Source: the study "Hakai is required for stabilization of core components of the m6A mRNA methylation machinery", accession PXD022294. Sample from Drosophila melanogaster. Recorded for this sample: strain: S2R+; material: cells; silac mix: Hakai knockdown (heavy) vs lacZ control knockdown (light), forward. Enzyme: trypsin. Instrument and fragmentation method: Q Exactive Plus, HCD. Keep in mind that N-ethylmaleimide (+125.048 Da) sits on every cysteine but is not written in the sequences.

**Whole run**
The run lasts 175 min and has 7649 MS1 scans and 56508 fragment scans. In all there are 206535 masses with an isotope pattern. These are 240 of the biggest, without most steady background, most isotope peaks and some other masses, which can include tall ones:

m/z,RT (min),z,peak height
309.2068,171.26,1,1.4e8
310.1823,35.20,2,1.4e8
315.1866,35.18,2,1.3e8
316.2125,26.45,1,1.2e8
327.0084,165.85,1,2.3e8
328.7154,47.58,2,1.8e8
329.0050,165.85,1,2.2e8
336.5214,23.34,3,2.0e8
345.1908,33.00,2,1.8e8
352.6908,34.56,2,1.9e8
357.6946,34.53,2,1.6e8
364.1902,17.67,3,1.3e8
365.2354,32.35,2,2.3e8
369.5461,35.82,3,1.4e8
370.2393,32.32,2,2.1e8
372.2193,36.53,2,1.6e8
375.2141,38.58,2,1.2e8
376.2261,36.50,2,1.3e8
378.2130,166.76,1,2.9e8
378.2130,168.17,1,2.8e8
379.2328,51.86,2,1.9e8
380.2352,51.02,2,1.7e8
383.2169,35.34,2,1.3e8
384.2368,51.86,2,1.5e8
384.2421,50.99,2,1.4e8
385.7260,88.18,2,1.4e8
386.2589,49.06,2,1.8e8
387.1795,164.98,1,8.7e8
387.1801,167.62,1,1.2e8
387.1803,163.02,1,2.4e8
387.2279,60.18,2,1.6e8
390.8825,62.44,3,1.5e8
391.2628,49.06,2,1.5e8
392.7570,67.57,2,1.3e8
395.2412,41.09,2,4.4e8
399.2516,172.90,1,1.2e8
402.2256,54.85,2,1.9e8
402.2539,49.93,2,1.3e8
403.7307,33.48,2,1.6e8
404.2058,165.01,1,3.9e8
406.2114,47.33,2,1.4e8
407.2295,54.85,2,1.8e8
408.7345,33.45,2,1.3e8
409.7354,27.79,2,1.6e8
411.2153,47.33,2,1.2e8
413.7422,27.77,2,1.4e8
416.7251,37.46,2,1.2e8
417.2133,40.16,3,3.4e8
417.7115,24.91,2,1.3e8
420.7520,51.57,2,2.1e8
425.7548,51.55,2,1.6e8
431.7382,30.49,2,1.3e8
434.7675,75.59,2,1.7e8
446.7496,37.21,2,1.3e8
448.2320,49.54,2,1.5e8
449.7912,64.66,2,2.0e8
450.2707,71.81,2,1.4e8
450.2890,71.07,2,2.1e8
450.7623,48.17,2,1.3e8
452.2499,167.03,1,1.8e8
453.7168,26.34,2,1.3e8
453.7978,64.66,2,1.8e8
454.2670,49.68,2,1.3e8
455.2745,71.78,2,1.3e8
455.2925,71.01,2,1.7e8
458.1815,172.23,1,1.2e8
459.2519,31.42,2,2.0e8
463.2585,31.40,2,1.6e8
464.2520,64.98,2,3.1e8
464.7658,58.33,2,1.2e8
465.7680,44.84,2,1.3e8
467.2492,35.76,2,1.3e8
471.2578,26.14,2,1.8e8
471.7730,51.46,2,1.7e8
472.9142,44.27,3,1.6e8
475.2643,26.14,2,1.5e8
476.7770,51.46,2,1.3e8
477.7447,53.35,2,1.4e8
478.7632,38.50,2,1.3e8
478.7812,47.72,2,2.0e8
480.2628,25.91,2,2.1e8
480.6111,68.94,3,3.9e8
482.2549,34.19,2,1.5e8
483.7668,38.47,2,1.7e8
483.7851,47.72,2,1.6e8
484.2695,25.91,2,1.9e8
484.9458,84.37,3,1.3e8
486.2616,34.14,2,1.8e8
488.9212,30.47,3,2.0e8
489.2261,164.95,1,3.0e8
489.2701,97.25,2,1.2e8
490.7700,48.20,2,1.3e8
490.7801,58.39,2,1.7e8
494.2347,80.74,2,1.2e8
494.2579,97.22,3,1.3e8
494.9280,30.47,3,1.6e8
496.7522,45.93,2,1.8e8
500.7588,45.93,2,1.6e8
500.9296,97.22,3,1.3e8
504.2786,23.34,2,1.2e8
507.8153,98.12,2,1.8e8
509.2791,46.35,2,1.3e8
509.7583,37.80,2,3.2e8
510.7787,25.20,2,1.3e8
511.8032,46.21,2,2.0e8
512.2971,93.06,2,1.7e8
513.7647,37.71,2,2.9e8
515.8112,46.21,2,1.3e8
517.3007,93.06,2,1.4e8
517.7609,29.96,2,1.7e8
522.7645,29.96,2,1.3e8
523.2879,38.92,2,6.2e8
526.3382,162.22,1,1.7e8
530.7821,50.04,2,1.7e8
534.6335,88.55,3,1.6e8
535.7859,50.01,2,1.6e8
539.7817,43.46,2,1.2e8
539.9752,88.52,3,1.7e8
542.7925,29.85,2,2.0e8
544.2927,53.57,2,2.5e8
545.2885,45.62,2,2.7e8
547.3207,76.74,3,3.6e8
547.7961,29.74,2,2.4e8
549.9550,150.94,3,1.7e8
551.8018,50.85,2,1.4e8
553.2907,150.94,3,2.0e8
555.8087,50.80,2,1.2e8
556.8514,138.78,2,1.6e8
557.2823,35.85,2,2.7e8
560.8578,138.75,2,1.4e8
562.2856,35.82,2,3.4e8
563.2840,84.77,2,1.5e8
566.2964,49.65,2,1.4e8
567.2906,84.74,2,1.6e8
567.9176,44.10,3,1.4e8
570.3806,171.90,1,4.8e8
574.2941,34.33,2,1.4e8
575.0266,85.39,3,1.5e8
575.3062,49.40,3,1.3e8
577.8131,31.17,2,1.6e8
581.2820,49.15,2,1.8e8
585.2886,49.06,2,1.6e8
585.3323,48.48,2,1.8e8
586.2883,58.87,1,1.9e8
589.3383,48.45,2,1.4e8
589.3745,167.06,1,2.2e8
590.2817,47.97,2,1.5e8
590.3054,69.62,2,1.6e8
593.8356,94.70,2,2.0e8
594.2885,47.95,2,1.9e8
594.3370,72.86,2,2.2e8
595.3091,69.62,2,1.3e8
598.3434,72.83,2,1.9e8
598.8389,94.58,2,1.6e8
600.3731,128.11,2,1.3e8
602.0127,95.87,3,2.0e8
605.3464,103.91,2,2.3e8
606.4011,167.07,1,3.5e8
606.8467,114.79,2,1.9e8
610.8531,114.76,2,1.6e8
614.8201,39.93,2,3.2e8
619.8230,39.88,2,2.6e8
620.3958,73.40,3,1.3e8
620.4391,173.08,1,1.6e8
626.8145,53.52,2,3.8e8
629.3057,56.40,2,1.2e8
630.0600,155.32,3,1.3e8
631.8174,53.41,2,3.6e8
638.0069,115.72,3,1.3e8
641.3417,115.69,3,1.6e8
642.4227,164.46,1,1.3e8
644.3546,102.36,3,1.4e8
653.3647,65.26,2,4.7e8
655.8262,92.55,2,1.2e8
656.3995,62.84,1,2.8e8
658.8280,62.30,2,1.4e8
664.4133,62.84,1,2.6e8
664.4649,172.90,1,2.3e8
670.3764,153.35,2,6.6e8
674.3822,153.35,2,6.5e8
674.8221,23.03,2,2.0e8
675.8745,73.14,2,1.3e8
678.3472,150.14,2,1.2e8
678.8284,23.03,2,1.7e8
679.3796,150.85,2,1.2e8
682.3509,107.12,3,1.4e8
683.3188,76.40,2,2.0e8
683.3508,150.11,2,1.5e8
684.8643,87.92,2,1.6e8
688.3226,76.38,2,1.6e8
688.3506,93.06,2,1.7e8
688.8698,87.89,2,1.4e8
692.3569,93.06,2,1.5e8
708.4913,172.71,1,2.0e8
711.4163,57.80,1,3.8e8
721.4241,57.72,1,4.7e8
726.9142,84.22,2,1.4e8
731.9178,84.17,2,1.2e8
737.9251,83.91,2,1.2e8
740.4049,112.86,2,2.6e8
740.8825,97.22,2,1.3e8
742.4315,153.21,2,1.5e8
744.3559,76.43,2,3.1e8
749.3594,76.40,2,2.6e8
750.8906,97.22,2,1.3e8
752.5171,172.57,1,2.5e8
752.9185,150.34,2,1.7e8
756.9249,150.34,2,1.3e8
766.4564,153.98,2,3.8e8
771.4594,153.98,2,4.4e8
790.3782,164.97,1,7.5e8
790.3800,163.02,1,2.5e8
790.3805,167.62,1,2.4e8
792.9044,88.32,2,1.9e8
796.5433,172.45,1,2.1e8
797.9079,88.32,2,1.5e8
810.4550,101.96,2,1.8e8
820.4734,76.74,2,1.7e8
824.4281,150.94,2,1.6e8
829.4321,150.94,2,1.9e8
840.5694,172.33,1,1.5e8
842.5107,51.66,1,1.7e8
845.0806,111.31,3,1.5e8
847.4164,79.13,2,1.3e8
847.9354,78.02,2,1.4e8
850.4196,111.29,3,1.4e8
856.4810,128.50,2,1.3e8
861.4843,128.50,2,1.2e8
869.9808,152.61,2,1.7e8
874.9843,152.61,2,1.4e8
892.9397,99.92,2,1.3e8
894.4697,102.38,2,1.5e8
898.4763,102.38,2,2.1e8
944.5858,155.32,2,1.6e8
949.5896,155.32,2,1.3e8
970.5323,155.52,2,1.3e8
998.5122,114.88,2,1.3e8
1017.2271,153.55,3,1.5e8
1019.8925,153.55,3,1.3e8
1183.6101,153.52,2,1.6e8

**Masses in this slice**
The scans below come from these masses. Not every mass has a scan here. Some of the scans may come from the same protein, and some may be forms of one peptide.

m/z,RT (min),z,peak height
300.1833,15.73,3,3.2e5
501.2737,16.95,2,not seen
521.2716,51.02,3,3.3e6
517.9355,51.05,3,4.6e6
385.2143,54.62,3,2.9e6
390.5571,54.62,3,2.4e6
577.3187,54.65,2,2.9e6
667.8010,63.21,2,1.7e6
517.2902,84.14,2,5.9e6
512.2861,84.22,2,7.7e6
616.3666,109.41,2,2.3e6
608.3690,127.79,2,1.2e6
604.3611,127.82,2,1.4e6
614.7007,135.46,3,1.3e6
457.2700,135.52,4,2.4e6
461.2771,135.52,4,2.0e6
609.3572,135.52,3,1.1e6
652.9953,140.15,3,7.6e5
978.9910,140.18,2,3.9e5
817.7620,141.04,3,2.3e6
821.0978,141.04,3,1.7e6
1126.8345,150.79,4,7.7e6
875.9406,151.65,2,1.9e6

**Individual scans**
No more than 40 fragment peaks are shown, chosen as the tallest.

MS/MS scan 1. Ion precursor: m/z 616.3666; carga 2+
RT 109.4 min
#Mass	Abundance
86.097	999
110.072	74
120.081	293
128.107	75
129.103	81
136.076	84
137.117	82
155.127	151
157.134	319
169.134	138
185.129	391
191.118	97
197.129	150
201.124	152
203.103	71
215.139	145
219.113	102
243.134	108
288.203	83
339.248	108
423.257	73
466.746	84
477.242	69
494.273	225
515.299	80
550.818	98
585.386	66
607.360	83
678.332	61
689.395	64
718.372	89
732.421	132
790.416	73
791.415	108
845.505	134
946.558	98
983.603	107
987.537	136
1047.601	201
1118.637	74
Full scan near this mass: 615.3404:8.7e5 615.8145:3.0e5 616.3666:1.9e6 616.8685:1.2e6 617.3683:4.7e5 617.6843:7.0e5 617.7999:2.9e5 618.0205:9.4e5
Assigned peaks:
155.127	y1 +K[Label:13C(6)15N(2)]
339.248	y3 +AL
585.386	y5 +FV
732.421	y6 +M[Oxidation]
845.505	y7 +L
423.257	y7++
946.558	y8 +T
1047.601	y9 +T
1118.637	y10 +A
185.129	b2 +IA
137.117	y1-H2O
983.603	y9-CH4SO
515.299	y9-H2O++
550.818	y10-H2O++
157.134	a2
607.360	p-H2O++
197.129	int TL-H2O
203.103	int TT
215.139	int TL
86.097	immonium L/I
120.081	immonium F
Proposed peptide: IATTLM[Oxidation]FVALK[Label:13C(6)15N(2)]
How sure: firm

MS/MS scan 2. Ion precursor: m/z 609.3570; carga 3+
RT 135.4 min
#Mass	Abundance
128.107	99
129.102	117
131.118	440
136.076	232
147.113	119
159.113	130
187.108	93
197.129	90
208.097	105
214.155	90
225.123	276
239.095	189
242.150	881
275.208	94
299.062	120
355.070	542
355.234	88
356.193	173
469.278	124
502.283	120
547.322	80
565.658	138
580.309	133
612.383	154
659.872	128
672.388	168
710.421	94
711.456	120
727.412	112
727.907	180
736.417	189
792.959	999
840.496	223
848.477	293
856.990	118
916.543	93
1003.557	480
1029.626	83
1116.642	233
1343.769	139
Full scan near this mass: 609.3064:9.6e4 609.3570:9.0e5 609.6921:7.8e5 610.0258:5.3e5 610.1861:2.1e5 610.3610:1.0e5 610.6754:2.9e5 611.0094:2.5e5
Assigned peaks:
147.113	y1 +K
275.208	y2 +K
612.383	y5 +SHL
711.456	y6 +V
840.496	y7 +E
1003.557	y8 +Y
502.283	y8++
1116.642	y9 +L
1343.769	y11 +NL
672.388	y11++
736.417	y12++ +Q
792.959	y13++ +L
856.990	y14++ +Q
242.150	b2 +LQ
355.234	b3 +L
710.421	b6 +QNL
129.102	y1-H2O
727.412	y12-H2O++
727.907	y12-NH3++
848.477	y14-NH3++
225.123	b2-NH3
580.309	b5-NH3
214.155	a2
159.113	int VS-CO
187.108	int VS
356.193	int LQN
469.278	int LQNL
136.076	immonium Y
Proposed peptide: LQLQNLLYEVSHLKK
How sure: firm

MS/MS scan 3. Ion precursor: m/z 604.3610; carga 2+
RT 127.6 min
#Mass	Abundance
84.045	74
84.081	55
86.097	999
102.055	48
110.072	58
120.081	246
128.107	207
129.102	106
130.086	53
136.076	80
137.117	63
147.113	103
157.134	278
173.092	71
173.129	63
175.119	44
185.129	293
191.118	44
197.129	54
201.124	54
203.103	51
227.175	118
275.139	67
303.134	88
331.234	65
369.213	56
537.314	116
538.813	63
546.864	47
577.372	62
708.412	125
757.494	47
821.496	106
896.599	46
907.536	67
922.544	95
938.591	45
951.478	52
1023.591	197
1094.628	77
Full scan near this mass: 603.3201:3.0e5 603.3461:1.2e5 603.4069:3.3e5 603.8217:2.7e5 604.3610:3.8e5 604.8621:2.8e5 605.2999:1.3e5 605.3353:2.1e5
Relative to scan 1, this peptide measures about 24.01 Da lighter. The peaks in common include scan 1's b2. Shifted by that mass: scan 1's y6 to 708.412, y7 to 821.496, y8 to 922.544, y9 to 1023.591, y10 to 1094.628.
Assigned peaks:
147.113	y1 +K
331.234	y3 +AL
577.372	y5 +FV
708.412	y6 +M
821.496	y7 +L
922.544	y8 +T
1023.591	y9 +T
1094.628	y10 +A
185.129	b2 +IA
129.102	y1-H2O
130.086	y1-NH3
538.813	y10-H2O++
369.213	b4-H2O
157.134	a2
173.092	int AT
203.103	int TT
84.081	immonium K-NH3
86.097	immonium L/I
120.081	immonium F
Proposed peptide: IATTLMFVALK
How sure: firm

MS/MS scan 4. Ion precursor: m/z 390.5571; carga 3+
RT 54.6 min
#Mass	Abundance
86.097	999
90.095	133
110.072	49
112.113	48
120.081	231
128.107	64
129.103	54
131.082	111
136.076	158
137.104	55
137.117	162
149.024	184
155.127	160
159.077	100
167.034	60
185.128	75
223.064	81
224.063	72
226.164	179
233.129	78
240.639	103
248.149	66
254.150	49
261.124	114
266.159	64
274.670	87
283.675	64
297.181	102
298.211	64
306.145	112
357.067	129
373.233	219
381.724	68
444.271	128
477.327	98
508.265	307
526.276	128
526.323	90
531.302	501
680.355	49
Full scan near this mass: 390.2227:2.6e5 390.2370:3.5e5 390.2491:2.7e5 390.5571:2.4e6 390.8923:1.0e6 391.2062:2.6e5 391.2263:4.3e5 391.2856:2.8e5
Assigned peaks:
155.127	y1 +K[Label:13C(6)15N(2)]
226.164	y2 +A
373.233	y3 +F
444.271	y4 +A
531.302	y5 +S
266.159	b2 +EK[Label:13C(6)15N(2)]
526.276	b4 +PY
137.117	y1-H2O
248.149	b2-H2O
131.082	int SA-CO
159.077	int SA
233.129	int PY-CO
261.124	int PY
306.145	int SAF
86.097	immonium L/I
120.081	immonium F
136.076	immonium Y
Proposed peptide: EK[Label:13C(6)15N(2)]PYISAFAK[Label:13C(6)15N(2)]
How sure: firm

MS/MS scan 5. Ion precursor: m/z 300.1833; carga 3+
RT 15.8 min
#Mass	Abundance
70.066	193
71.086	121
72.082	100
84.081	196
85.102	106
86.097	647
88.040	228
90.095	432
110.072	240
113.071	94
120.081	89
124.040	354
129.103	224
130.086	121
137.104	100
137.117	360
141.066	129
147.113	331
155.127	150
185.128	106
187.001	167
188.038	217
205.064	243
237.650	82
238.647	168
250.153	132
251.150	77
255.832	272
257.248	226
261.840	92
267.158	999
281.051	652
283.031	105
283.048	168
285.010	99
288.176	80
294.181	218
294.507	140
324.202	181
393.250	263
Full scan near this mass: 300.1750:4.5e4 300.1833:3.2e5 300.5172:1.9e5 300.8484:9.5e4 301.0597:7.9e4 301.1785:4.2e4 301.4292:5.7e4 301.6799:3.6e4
Assigned peaks: none made
Proposed peptide: unknown

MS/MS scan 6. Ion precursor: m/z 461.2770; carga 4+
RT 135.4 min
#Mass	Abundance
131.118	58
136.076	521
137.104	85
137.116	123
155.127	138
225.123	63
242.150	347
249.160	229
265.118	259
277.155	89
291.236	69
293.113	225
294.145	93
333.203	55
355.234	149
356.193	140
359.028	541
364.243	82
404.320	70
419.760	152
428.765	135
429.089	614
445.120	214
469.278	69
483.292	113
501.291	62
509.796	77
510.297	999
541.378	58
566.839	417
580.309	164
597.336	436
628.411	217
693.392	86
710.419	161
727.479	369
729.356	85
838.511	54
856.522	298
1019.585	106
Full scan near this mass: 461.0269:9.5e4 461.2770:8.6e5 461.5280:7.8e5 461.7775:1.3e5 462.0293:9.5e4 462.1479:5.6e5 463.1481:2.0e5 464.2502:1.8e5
Compared with scan 2, this peptide measures about 16.03 Da heavier. The peaks in common include scan 2's b2, b3 and b6. Shifted by that mass: that scan's y2 to 291.236, y5 to 628.411, y6 to 727.479, y7 to 856.522, y8 to 1019.585.
Assigned peaks:
155.127	y1 +K[Label:13C(6)15N(2)]
291.236	y2 +K[Label:13C(6)15N(2)]
404.320	y3 +L
541.378	y4 +H
628.411	y5 +S
727.479	y6 +V
364.243	y6++
856.522	y7 +E
428.765	y7++
1019.585	y8 +Y
510.297	y8++
566.839	y9++ +L
242.150	b2 +LQ
355.234	b3 +L
483.292	b4 +Q
597.336	b5 +N
710.419	b6 +L
137.116	y1-H2O
838.511	y7-H2O
419.760	y7-H2O++
501.291	y8-H2O++
225.123	b2-NH3
580.309	b5-NH3
693.392	b6-NH3
249.160	int LY-CO
265.118	int YE-CO
277.155	int LY
293.113	int YE
356.193	int LQN
469.278	int LQNL
136.076	immonium Y
Proposed peptide: LQLQNLLYEVSHLK[Label:13C(6)15N(2)]K[Label:13C(6)15N(2)]
How sure: firm

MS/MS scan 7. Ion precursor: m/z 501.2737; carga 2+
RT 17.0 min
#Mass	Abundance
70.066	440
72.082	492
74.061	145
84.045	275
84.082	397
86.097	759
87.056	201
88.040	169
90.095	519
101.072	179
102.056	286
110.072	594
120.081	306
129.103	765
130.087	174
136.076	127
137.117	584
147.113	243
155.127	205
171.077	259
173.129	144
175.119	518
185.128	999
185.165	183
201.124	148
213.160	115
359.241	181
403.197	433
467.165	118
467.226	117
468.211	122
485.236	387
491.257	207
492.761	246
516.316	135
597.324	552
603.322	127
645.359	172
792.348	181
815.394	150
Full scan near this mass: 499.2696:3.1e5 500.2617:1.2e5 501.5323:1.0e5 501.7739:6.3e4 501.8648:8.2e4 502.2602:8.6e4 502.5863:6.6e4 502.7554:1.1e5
Assigned peaks:
175.119	y1 +R
516.316	y4 +IID
645.359	y5 +E
87.056	a1
492.761	p-NH3++
84.045	immonium E-H2O
84.082	immonium K-NH3
86.097	immonium L/I
88.040	immonium D
102.056	immonium E
Proposed peptide: NNKEIIDR
How sure: fair

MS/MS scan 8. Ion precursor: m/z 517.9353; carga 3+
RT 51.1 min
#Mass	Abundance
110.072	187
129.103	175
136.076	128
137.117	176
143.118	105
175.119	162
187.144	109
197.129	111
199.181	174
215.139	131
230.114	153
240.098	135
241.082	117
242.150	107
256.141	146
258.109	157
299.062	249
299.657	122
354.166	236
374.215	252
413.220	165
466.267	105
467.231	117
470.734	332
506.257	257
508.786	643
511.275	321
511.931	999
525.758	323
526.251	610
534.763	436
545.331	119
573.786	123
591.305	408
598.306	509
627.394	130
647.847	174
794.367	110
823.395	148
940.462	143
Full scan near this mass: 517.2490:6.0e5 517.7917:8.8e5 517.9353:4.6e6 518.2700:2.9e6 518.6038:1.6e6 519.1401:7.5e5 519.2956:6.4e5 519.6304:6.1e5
Assigned peaks:
175.119	y1 +R
374.215	y3 +AQ
511.275	y4 +H
256.141	y4++
598.306	y5 +S
299.657	y5++
413.220	y7++ +NL
940.462	y8 +D
470.734	y8++
534.763	y9++ +Q
591.305	y10++ +L
647.847	y11++ +L
258.109	b2 +QE
525.758	y9-H2O++
526.251	y9-NH3++
240.098	b2-H2O
241.082	b2-NH3
354.166	b3-NH3
466.267	b4-H2O
823.395	b7-H2O
230.114	a2
511.931	p-H2O+++
242.150	int LQ
110.072	immonium H
Proposed peptide: QELLQDNLSHAQR
How sure: firm

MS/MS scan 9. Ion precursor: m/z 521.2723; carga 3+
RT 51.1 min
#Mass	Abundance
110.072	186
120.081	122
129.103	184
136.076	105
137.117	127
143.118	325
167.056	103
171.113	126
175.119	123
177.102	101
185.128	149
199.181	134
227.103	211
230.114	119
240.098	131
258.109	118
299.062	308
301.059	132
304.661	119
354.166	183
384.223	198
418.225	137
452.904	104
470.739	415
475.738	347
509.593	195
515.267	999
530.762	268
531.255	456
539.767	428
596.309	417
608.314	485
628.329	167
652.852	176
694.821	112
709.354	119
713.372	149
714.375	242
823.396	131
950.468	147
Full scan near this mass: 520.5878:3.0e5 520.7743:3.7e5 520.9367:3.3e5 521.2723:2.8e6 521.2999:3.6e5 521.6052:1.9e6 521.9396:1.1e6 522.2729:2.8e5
Compared with scan 8, this peptide measures about 10.01 Da heavier. Recurring here: scan 8's b2. Shifted by that mass, divided by the ion's charge: scan 8's y1 to 185.128, y3 to 384.223, y5 to 608.314, y5++ to 304.661, y7++ to 418.225.
Assigned peaks:
185.128	y1 +R[Label:13C(6)15N(4)]
384.223	y3 +AQ
608.314	y5 +SH
304.661	y5++
418.225	y7++ +NL
950.468	y8 +D
475.738	y8++
539.767	y9++ +Q
596.309	y10++ +L
652.852	y11++ +L
258.109	b2 +QE
530.762	y9-H2O++
531.255	y9-NH3++
240.098	b2-H2O
354.166	b3-NH3
709.354	b6-H2O
823.396	b7-H2O
230.114	a2
515.267	p-H2O+++
110.072	immonium H
Proposed peptide: QELLQDNLSHAQR[Label:13C(6)15N(4)]
How sure: firm

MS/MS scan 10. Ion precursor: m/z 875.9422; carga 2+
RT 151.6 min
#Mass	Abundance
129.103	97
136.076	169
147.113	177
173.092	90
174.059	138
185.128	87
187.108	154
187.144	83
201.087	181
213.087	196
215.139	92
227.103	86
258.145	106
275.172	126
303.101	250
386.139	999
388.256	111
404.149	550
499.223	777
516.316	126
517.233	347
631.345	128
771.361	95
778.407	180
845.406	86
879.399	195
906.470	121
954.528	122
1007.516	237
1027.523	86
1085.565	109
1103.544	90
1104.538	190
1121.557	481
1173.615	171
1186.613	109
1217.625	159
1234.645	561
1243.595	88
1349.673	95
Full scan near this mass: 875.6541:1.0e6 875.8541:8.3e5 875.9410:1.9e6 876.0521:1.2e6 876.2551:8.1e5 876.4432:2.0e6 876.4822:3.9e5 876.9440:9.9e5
Assigned peaks:
147.113	y1 +K
275.172	y2 +Q
388.256	y3 +L
516.316	y4 +Q
631.345	y5 +D
778.407	y6 +F
906.470	y7 +Q
1007.516	y8 +T
1121.557	y9 +N
1234.645	y10 +L
174.059	b1 +[Acetyl]-M
303.101	b2 +E
404.149	b3 +T
517.233	b4 +I
845.406	b7 +LNT
129.103	y1-H2O
258.145	y2-NH3
1103.544	y9-H2O
1104.538	y9-NH3
1217.625	y10-NH3
386.139	b3-H2O
499.223	b4-H2O
187.144	int TI-CO
215.139	int TI
Proposed peptide: [Acetyl]-METILNTQFDQLQK
How sure: firm

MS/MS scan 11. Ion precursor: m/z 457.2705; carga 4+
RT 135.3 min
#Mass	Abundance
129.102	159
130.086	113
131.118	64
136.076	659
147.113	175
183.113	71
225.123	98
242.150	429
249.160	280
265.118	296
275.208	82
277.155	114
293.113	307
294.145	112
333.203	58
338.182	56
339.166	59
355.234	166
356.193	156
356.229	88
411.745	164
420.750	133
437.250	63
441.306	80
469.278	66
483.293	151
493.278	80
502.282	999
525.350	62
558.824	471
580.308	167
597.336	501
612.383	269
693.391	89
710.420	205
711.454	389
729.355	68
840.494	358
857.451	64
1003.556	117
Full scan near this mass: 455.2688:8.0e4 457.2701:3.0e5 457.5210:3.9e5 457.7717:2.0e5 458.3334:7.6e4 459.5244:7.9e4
The same neutral mass as scan 2, at another charge and at about the same time. The peaks in common include scan 2's b6, y1, y2, y5, y6, y7, y8 and y8++.
Assigned peaks:
147.113	y1 +K
275.208	y2 +K
525.350	y4 +HL
612.383	y5 +S
711.454	y6 +V
356.229	y6++
840.494	y7 +E
420.750	y7++
1003.556	y8 +Y
502.282	y8++
558.824	y9++ +L
242.150	b2 +LQ
355.234	b3 +L
483.293	b4 +Q
597.336	b5 +N
710.420	b6 +L
129.102	y1-H2O
130.086	y1-NH3
411.745	y7-H2O++
493.278	y8-H2O++
225.123	b2-NH3
580.308	b5-NH3
693.391	b6-NH3
249.160	int LY-CO
265.118	int YE-CO
277.155	int LY
293.113	int YE
338.182	int SHL
356.193	int LQN
437.250	int VSHL
469.278	int LQNL
136.076	immonium Y
Proposed peptide: LQLQNLLYEVSHLKK
How sure: firm

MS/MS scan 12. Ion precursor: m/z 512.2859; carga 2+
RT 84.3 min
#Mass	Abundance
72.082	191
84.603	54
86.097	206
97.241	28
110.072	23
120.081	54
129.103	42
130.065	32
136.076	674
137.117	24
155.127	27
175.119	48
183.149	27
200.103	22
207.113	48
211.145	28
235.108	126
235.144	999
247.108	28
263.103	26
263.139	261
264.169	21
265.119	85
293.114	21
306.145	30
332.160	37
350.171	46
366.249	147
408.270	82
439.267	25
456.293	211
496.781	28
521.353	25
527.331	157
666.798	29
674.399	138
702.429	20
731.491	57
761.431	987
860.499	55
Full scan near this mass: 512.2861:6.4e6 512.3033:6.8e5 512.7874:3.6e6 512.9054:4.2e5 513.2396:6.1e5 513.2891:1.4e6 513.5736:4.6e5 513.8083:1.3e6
Assigned peaks:
175.119	y1 +R
456.293	y4 +PAL
527.331	y5 +A
264.169	y5++
674.399	y6 +F
761.431	y7 +S
860.499	y8 +V
263.139	b2 +YV
350.171	b3 +S
439.267	y4-NH3
332.160	b3-H2O
235.144	a2
207.113	int SF-CO
235.108	int SF
306.145	int SFA
72.082	immonium V
86.097	immonium L/I
120.081	immonium F
136.076	immonium Y
Proposed peptide: YVSFAPALR
How sure: firm

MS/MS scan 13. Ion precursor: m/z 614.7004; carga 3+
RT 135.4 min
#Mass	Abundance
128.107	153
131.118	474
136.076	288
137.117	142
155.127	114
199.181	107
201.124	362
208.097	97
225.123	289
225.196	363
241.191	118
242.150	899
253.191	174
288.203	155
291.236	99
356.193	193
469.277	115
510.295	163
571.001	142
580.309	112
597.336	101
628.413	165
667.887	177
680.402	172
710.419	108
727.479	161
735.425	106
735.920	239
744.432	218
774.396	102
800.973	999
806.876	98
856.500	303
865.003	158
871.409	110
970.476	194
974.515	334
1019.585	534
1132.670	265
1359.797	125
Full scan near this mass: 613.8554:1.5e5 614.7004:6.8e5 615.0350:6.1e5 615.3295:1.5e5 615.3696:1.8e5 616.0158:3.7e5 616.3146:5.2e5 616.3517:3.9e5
The same neutral mass as scan 6, at another charge and at about the same time. The peaks in common include that scan's b5, b6, y1, y2, y5, y6, y8 and y8++.
Assigned peaks:
155.127	y1 +K[Label:13C(6)15N(2)]
291.236	y2 +K[Label:13C(6)15N(2)]
628.413	y5 +SHL
727.479	y6 +V
1019.585	y8 +YE
510.295	y8++
1132.670	y9 +L
1359.797	y11 +NL
680.402	y11++
744.432	y12++ +Q
800.973	y13++ +L
865.003	y14++ +Q
242.150	b2 +LQ
597.336	b5 +LQN
710.419	b6 +L
137.117	y1-H2O
735.425	y12-H2O++
735.920	y12-NH3++
225.123	b2-NH3
580.309	b5-NH3
356.193	int LQN
469.277	int LQNL
136.076	immonium Y
Proposed peptide: LQLQNLLYEVSHLK[Label:13C(6)15N(2)]K[Label:13C(6)15N(2)]
How sure: firm

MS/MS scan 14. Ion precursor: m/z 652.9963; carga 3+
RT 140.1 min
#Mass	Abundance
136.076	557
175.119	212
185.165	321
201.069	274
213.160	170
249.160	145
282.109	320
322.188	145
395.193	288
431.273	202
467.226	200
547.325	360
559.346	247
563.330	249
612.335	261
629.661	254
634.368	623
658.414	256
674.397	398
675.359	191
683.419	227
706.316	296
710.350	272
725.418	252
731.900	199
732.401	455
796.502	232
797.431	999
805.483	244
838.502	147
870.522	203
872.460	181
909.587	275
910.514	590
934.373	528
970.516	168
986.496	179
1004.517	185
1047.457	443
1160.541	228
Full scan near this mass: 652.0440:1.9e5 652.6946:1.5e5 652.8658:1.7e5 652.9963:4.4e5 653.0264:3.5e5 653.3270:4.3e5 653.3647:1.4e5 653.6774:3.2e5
Assigned peaks:
175.119	y1 +R
322.188	y2 +F
563.330	y4 +QL
634.368	y5 +A
797.431	y6 +Y
910.514	y7 +L
706.316	b6
934.373	b7 +C
1047.457	b8 +I
1160.541	b9 +L
136.076	immonium Y
Proposed peptide: HLEPNDCILYAQLFR
How sure: firm
Apparently also in the isolation window: VLPHLQDSGGFFVAVLEK, 3+, precursor 652.69. Ions: b2 213.160, y5 559.346, y6 658.414, y7 805.483, b10 1004.517

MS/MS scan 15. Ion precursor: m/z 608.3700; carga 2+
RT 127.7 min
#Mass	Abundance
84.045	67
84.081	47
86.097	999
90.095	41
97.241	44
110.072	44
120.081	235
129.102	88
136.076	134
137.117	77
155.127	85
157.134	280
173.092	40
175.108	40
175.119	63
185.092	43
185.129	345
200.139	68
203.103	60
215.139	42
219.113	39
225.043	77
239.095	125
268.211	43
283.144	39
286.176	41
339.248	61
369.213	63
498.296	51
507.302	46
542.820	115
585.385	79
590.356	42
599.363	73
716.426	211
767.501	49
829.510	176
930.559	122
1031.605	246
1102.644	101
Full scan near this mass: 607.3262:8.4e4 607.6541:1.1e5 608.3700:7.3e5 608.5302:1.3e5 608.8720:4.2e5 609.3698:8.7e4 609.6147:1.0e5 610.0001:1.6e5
Against scan 3, the neutral mass is about 8.02 Da heavier. Recurring here: scan 3's b2. Moved by the same mass: scan 3's y1 to 155.127, y3 to 339.248, y5 to 585.385, y6 to 716.426, y7 to 829.510.
Assigned peaks:
155.127	y1 +K[Label:13C(6)15N(2)]
268.211	y2 +L
339.248	y3 +A
585.385	y5 +FV
716.426	y6 +M
829.510	y7 +L
930.559	y8 +T
1031.605	y9 +T
1102.644	y10 +A
185.129	b2 +IA
286.176	b3 +T
137.117	y1-H2O
507.302	y9-H2O++
542.820	y10-H2O++
369.213	b4-H2O
157.134	a2
599.363	p-H2O++
173.092	int AT
175.108	int TT-CO
185.092	int TT-H2O
203.103	int TT
215.139	int TL
86.097	immonium L/I
120.081	immonium F
Proposed peptide: IATTLMFVALK[Label:13C(6)15N(2)]
How sure: firm

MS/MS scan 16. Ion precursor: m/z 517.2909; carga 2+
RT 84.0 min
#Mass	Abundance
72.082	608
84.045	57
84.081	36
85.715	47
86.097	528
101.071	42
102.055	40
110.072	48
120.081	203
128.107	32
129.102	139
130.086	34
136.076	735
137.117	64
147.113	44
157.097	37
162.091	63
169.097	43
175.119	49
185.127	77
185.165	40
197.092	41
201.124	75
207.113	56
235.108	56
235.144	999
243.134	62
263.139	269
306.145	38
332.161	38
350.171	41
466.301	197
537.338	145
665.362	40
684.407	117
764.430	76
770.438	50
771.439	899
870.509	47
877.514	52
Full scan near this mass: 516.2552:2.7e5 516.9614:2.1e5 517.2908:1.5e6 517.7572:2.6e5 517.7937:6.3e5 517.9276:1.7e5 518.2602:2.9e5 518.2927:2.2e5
Compared with scan 12, the neutral mass is about 10.01 Da heavier. Recurring here: that scan's b2 and b3. Shifted by that mass: that scan's y1 to 185.127, y4 to 466.301, y5 to 537.338, y6 to 684.407, y7 to 771.439.
Assigned peaks:
185.127	y1 +R[Label:13C(6)15N(4)]
466.301	y4 +PAL
537.338	y5 +A
684.407	y6 +F
771.439	y7 +S
870.509	y8 +V
263.139	b2 +YV
350.171	b3 +S
332.161	b3-H2O
235.144	a2
169.097	int AP
207.113	int SF-CO
235.108	int SF
306.145	int SFA
72.082	immonium V
86.097	immonium L/I
120.081	immonium F
136.076	immonium Y
Proposed peptide: YVSFAPALR[Label:13C(6)15N(4)]
How sure: firm

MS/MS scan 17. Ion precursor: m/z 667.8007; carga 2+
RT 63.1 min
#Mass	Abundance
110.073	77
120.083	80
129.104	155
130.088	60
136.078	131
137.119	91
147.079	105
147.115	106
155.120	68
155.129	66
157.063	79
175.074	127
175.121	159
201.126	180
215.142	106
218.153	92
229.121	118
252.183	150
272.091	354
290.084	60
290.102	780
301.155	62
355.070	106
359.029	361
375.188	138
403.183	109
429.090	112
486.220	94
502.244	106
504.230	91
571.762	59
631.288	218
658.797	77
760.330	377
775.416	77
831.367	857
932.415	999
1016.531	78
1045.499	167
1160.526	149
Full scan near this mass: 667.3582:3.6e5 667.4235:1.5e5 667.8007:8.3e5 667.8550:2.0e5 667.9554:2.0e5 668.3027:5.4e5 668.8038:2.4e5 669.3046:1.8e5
Assigned peaks:
175.121	y1 +R
502.244	y3 +CV
631.288	y4 +E
760.330	y5 +E
831.367	y6 +A
932.415	y7 +T
1045.499	y8 +L
1160.526	y9 +D
175.074	b2 +SS
290.102	b3 +D
403.183	b4 +L
504.230	b5 +T
571.762	y9-H2O++
157.063	b2-H2O
272.091	b3-H2O
486.220	b5-H2O
147.079	a2
375.188	a4
658.797	p-H2O++
Proposed peptide: SSDLTAEECVR
How sure: firm

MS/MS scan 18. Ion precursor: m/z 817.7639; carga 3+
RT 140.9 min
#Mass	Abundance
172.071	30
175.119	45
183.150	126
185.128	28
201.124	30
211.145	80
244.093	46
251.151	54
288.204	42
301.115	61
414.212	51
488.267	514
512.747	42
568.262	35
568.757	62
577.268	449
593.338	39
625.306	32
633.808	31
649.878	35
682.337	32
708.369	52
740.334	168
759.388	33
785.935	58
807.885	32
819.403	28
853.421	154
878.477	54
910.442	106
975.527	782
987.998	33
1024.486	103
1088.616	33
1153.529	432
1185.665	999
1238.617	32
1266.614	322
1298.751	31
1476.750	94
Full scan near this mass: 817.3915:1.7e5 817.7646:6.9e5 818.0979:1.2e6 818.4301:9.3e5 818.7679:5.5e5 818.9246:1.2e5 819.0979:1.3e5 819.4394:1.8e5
Assigned peaks:
175.119	y1 +R
288.204	y2 +L
708.369	y5 +QYE
878.477	y7 +GI
975.527	y8 +P
488.267	y8++
1088.616	y9 +I
1185.665	y10 +P
593.338	y10++
1298.751	y11 +L
649.878	y11++
251.151	b2 +HL
414.212	b3 +Y
625.306	b5 +PN
740.334	b6 +D
853.421	b7 +L
910.442	b8 +G
1024.486	b9 +N
512.747	b9++
1153.529	b10 +E
577.268	b10++
1266.614	b11 +L
633.808	b11++
682.337	b12++ +P
1476.750	b13 +I
568.262	b10-H2O++
568.757	b10-NH3++
1238.617	a11
172.071	int GN
183.150	int LP-CO
211.145	int LP
244.093	int NE
301.115	int GNE
Proposed peptide: HLYPNDLGNELPIPGIQYELR
How sure: firm

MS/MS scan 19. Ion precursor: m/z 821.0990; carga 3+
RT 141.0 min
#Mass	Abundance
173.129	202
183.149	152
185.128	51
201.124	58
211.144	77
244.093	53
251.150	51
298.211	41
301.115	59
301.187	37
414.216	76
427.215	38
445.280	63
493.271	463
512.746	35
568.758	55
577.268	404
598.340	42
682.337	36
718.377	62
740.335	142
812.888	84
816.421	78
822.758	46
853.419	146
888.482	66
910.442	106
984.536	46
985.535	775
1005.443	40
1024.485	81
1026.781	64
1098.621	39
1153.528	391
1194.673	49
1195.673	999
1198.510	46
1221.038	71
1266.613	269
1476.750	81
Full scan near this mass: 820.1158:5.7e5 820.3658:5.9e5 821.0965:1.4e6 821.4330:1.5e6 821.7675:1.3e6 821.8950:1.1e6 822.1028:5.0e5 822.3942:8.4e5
Relative to scan 18, the neutral mass is about 10.01 Da heavier. Recurring here: that scan's b8, b9, b9++, b10, b10++, b11, b12++ and b13. Moved by the same mass: scan 18's y1 to 185.128, y2 to 298.211, y5 to 718.377, y7 to 888.482, y8 to 985.535.
Assigned peaks:
185.128	y1 +R[Label:13C(6)15N(4)]
298.211	y2 +L
718.377	y5 +QYE
888.482	y7 +GI
985.535	y8 +P
493.271	y8++
1098.621	y9 +I
1195.673	y10 +P
598.340	y10++
251.150	b2 +HL
414.216	b3 +Y
740.335	b6 +PND
853.419	b7 +L
427.215	b7++
910.442	b8 +G
1024.485	b9 +N
512.746	b9++
1153.528	b10 +E
577.268	b10++
1266.613	b11 +L
682.337	b12++ +P
1476.750	b13 +I
568.758	b10-NH3++
183.149	int LP-CO
211.144	int LP
244.093	int NE
301.115	int GNE
Proposed peptide: HLYPNDLGNELPIPGIQYELR[Label:13C(6)15N(4)]
How sure: firm

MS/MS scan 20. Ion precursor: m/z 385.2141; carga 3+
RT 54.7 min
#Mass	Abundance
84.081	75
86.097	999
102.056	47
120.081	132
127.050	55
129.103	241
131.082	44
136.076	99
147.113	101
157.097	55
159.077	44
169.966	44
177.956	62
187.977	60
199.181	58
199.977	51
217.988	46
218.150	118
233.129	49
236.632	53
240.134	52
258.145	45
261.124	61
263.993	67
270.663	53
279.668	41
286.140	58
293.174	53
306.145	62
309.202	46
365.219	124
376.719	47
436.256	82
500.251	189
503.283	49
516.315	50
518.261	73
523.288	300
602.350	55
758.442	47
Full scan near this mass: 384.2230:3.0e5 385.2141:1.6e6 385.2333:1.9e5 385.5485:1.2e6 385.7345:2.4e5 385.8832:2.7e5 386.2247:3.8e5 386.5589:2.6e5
Assigned peaks:
147.113	y1 +K
218.150	y2 +A
365.219	y3 +F
436.256	y4 +A
523.288	y5 +S
258.145	b2 +EK
518.261	b4 +PY
129.103	y1-H2O
240.134	b2-H2O
500.251	b4-H2O
102.056	a1
131.082	int SA-CO
159.077	int SA
233.129	int PY-CO
261.124	int PY
306.145	int SAF
84.081	immonium K-NH3
86.097	immonium L/I
120.081	immonium F
136.076	immonium Y
Proposed peptide: EKPYISAFAK
How sure: firm

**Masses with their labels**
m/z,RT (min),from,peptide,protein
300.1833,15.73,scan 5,unknown,-
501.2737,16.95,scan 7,NNKEIIDR (uncertain),"thoc5, if the peptide is right"
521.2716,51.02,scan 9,QELLQDNLSHAQR[Label:13C(6)15N(4)],thoc5
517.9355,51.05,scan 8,QELLQDNLSHAQR,thoc5
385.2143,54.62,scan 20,EKPYISAFAK,thoc5
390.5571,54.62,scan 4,EK[Label:13C(6)15N(2)]PYISAFAK[Label:13C(6)15N(2)],thoc5
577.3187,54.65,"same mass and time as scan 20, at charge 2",EKPYISAFAK,thoc5
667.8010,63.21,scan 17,SSDLTAEECVR,thoc5
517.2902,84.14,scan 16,YVSFAPALR[Label:13C(6)15N(4)],thoc5
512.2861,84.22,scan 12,YVSFAPALR,thoc5
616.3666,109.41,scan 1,IATTLM[Oxidation]FVALK[Label:13C(6)15N(2)],thoc5
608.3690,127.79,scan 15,IATTLMFVALK[Label:13C(6)15N(2)],thoc5
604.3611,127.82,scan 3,IATTLMFVALK,thoc5
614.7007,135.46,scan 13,LQLQNLLYEVSHLK[Label:13C(6)15N(2)]K[Label:13C(6)15N(2)],thoc5
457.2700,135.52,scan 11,LQLQNLLYEVSHLKK,thoc5
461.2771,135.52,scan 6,LQLQNLLYEVSHLK[Label:13C(6)15N(2)]K[Label:13C(6)15N(2)],thoc5
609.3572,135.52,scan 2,LQLQNLLYEVSHLKK,thoc5
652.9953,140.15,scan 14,HLEPNDCILYAQLFR,thoc5
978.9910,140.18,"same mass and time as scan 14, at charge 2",HLEPNDCILYAQLFR,thoc5
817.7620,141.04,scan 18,HLYPNDLGNELPIPGIQYELR,thoc5
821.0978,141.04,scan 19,HLYPNDLGNELPIPGIQYELR[Label:13C(6)15N(4)],thoc5
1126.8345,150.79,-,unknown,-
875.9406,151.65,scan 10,[Acetyl]-METILNTQFDQLQK,thoc5

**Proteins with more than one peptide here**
- Scans 1, 2, 3, 4, 6, 8, 9, 10, 11, 12, 13, 14, 15, 16, 17, 18, 19 and 20: 9 peptides of THO complex subunit 5 (thoc5, Q9W1F4). These scans cover residues 1-14, 34-44, 73-87, 156-177, 339-370, 549-563 and 587-596 of its 616 residues. Scan 7 may belong here too.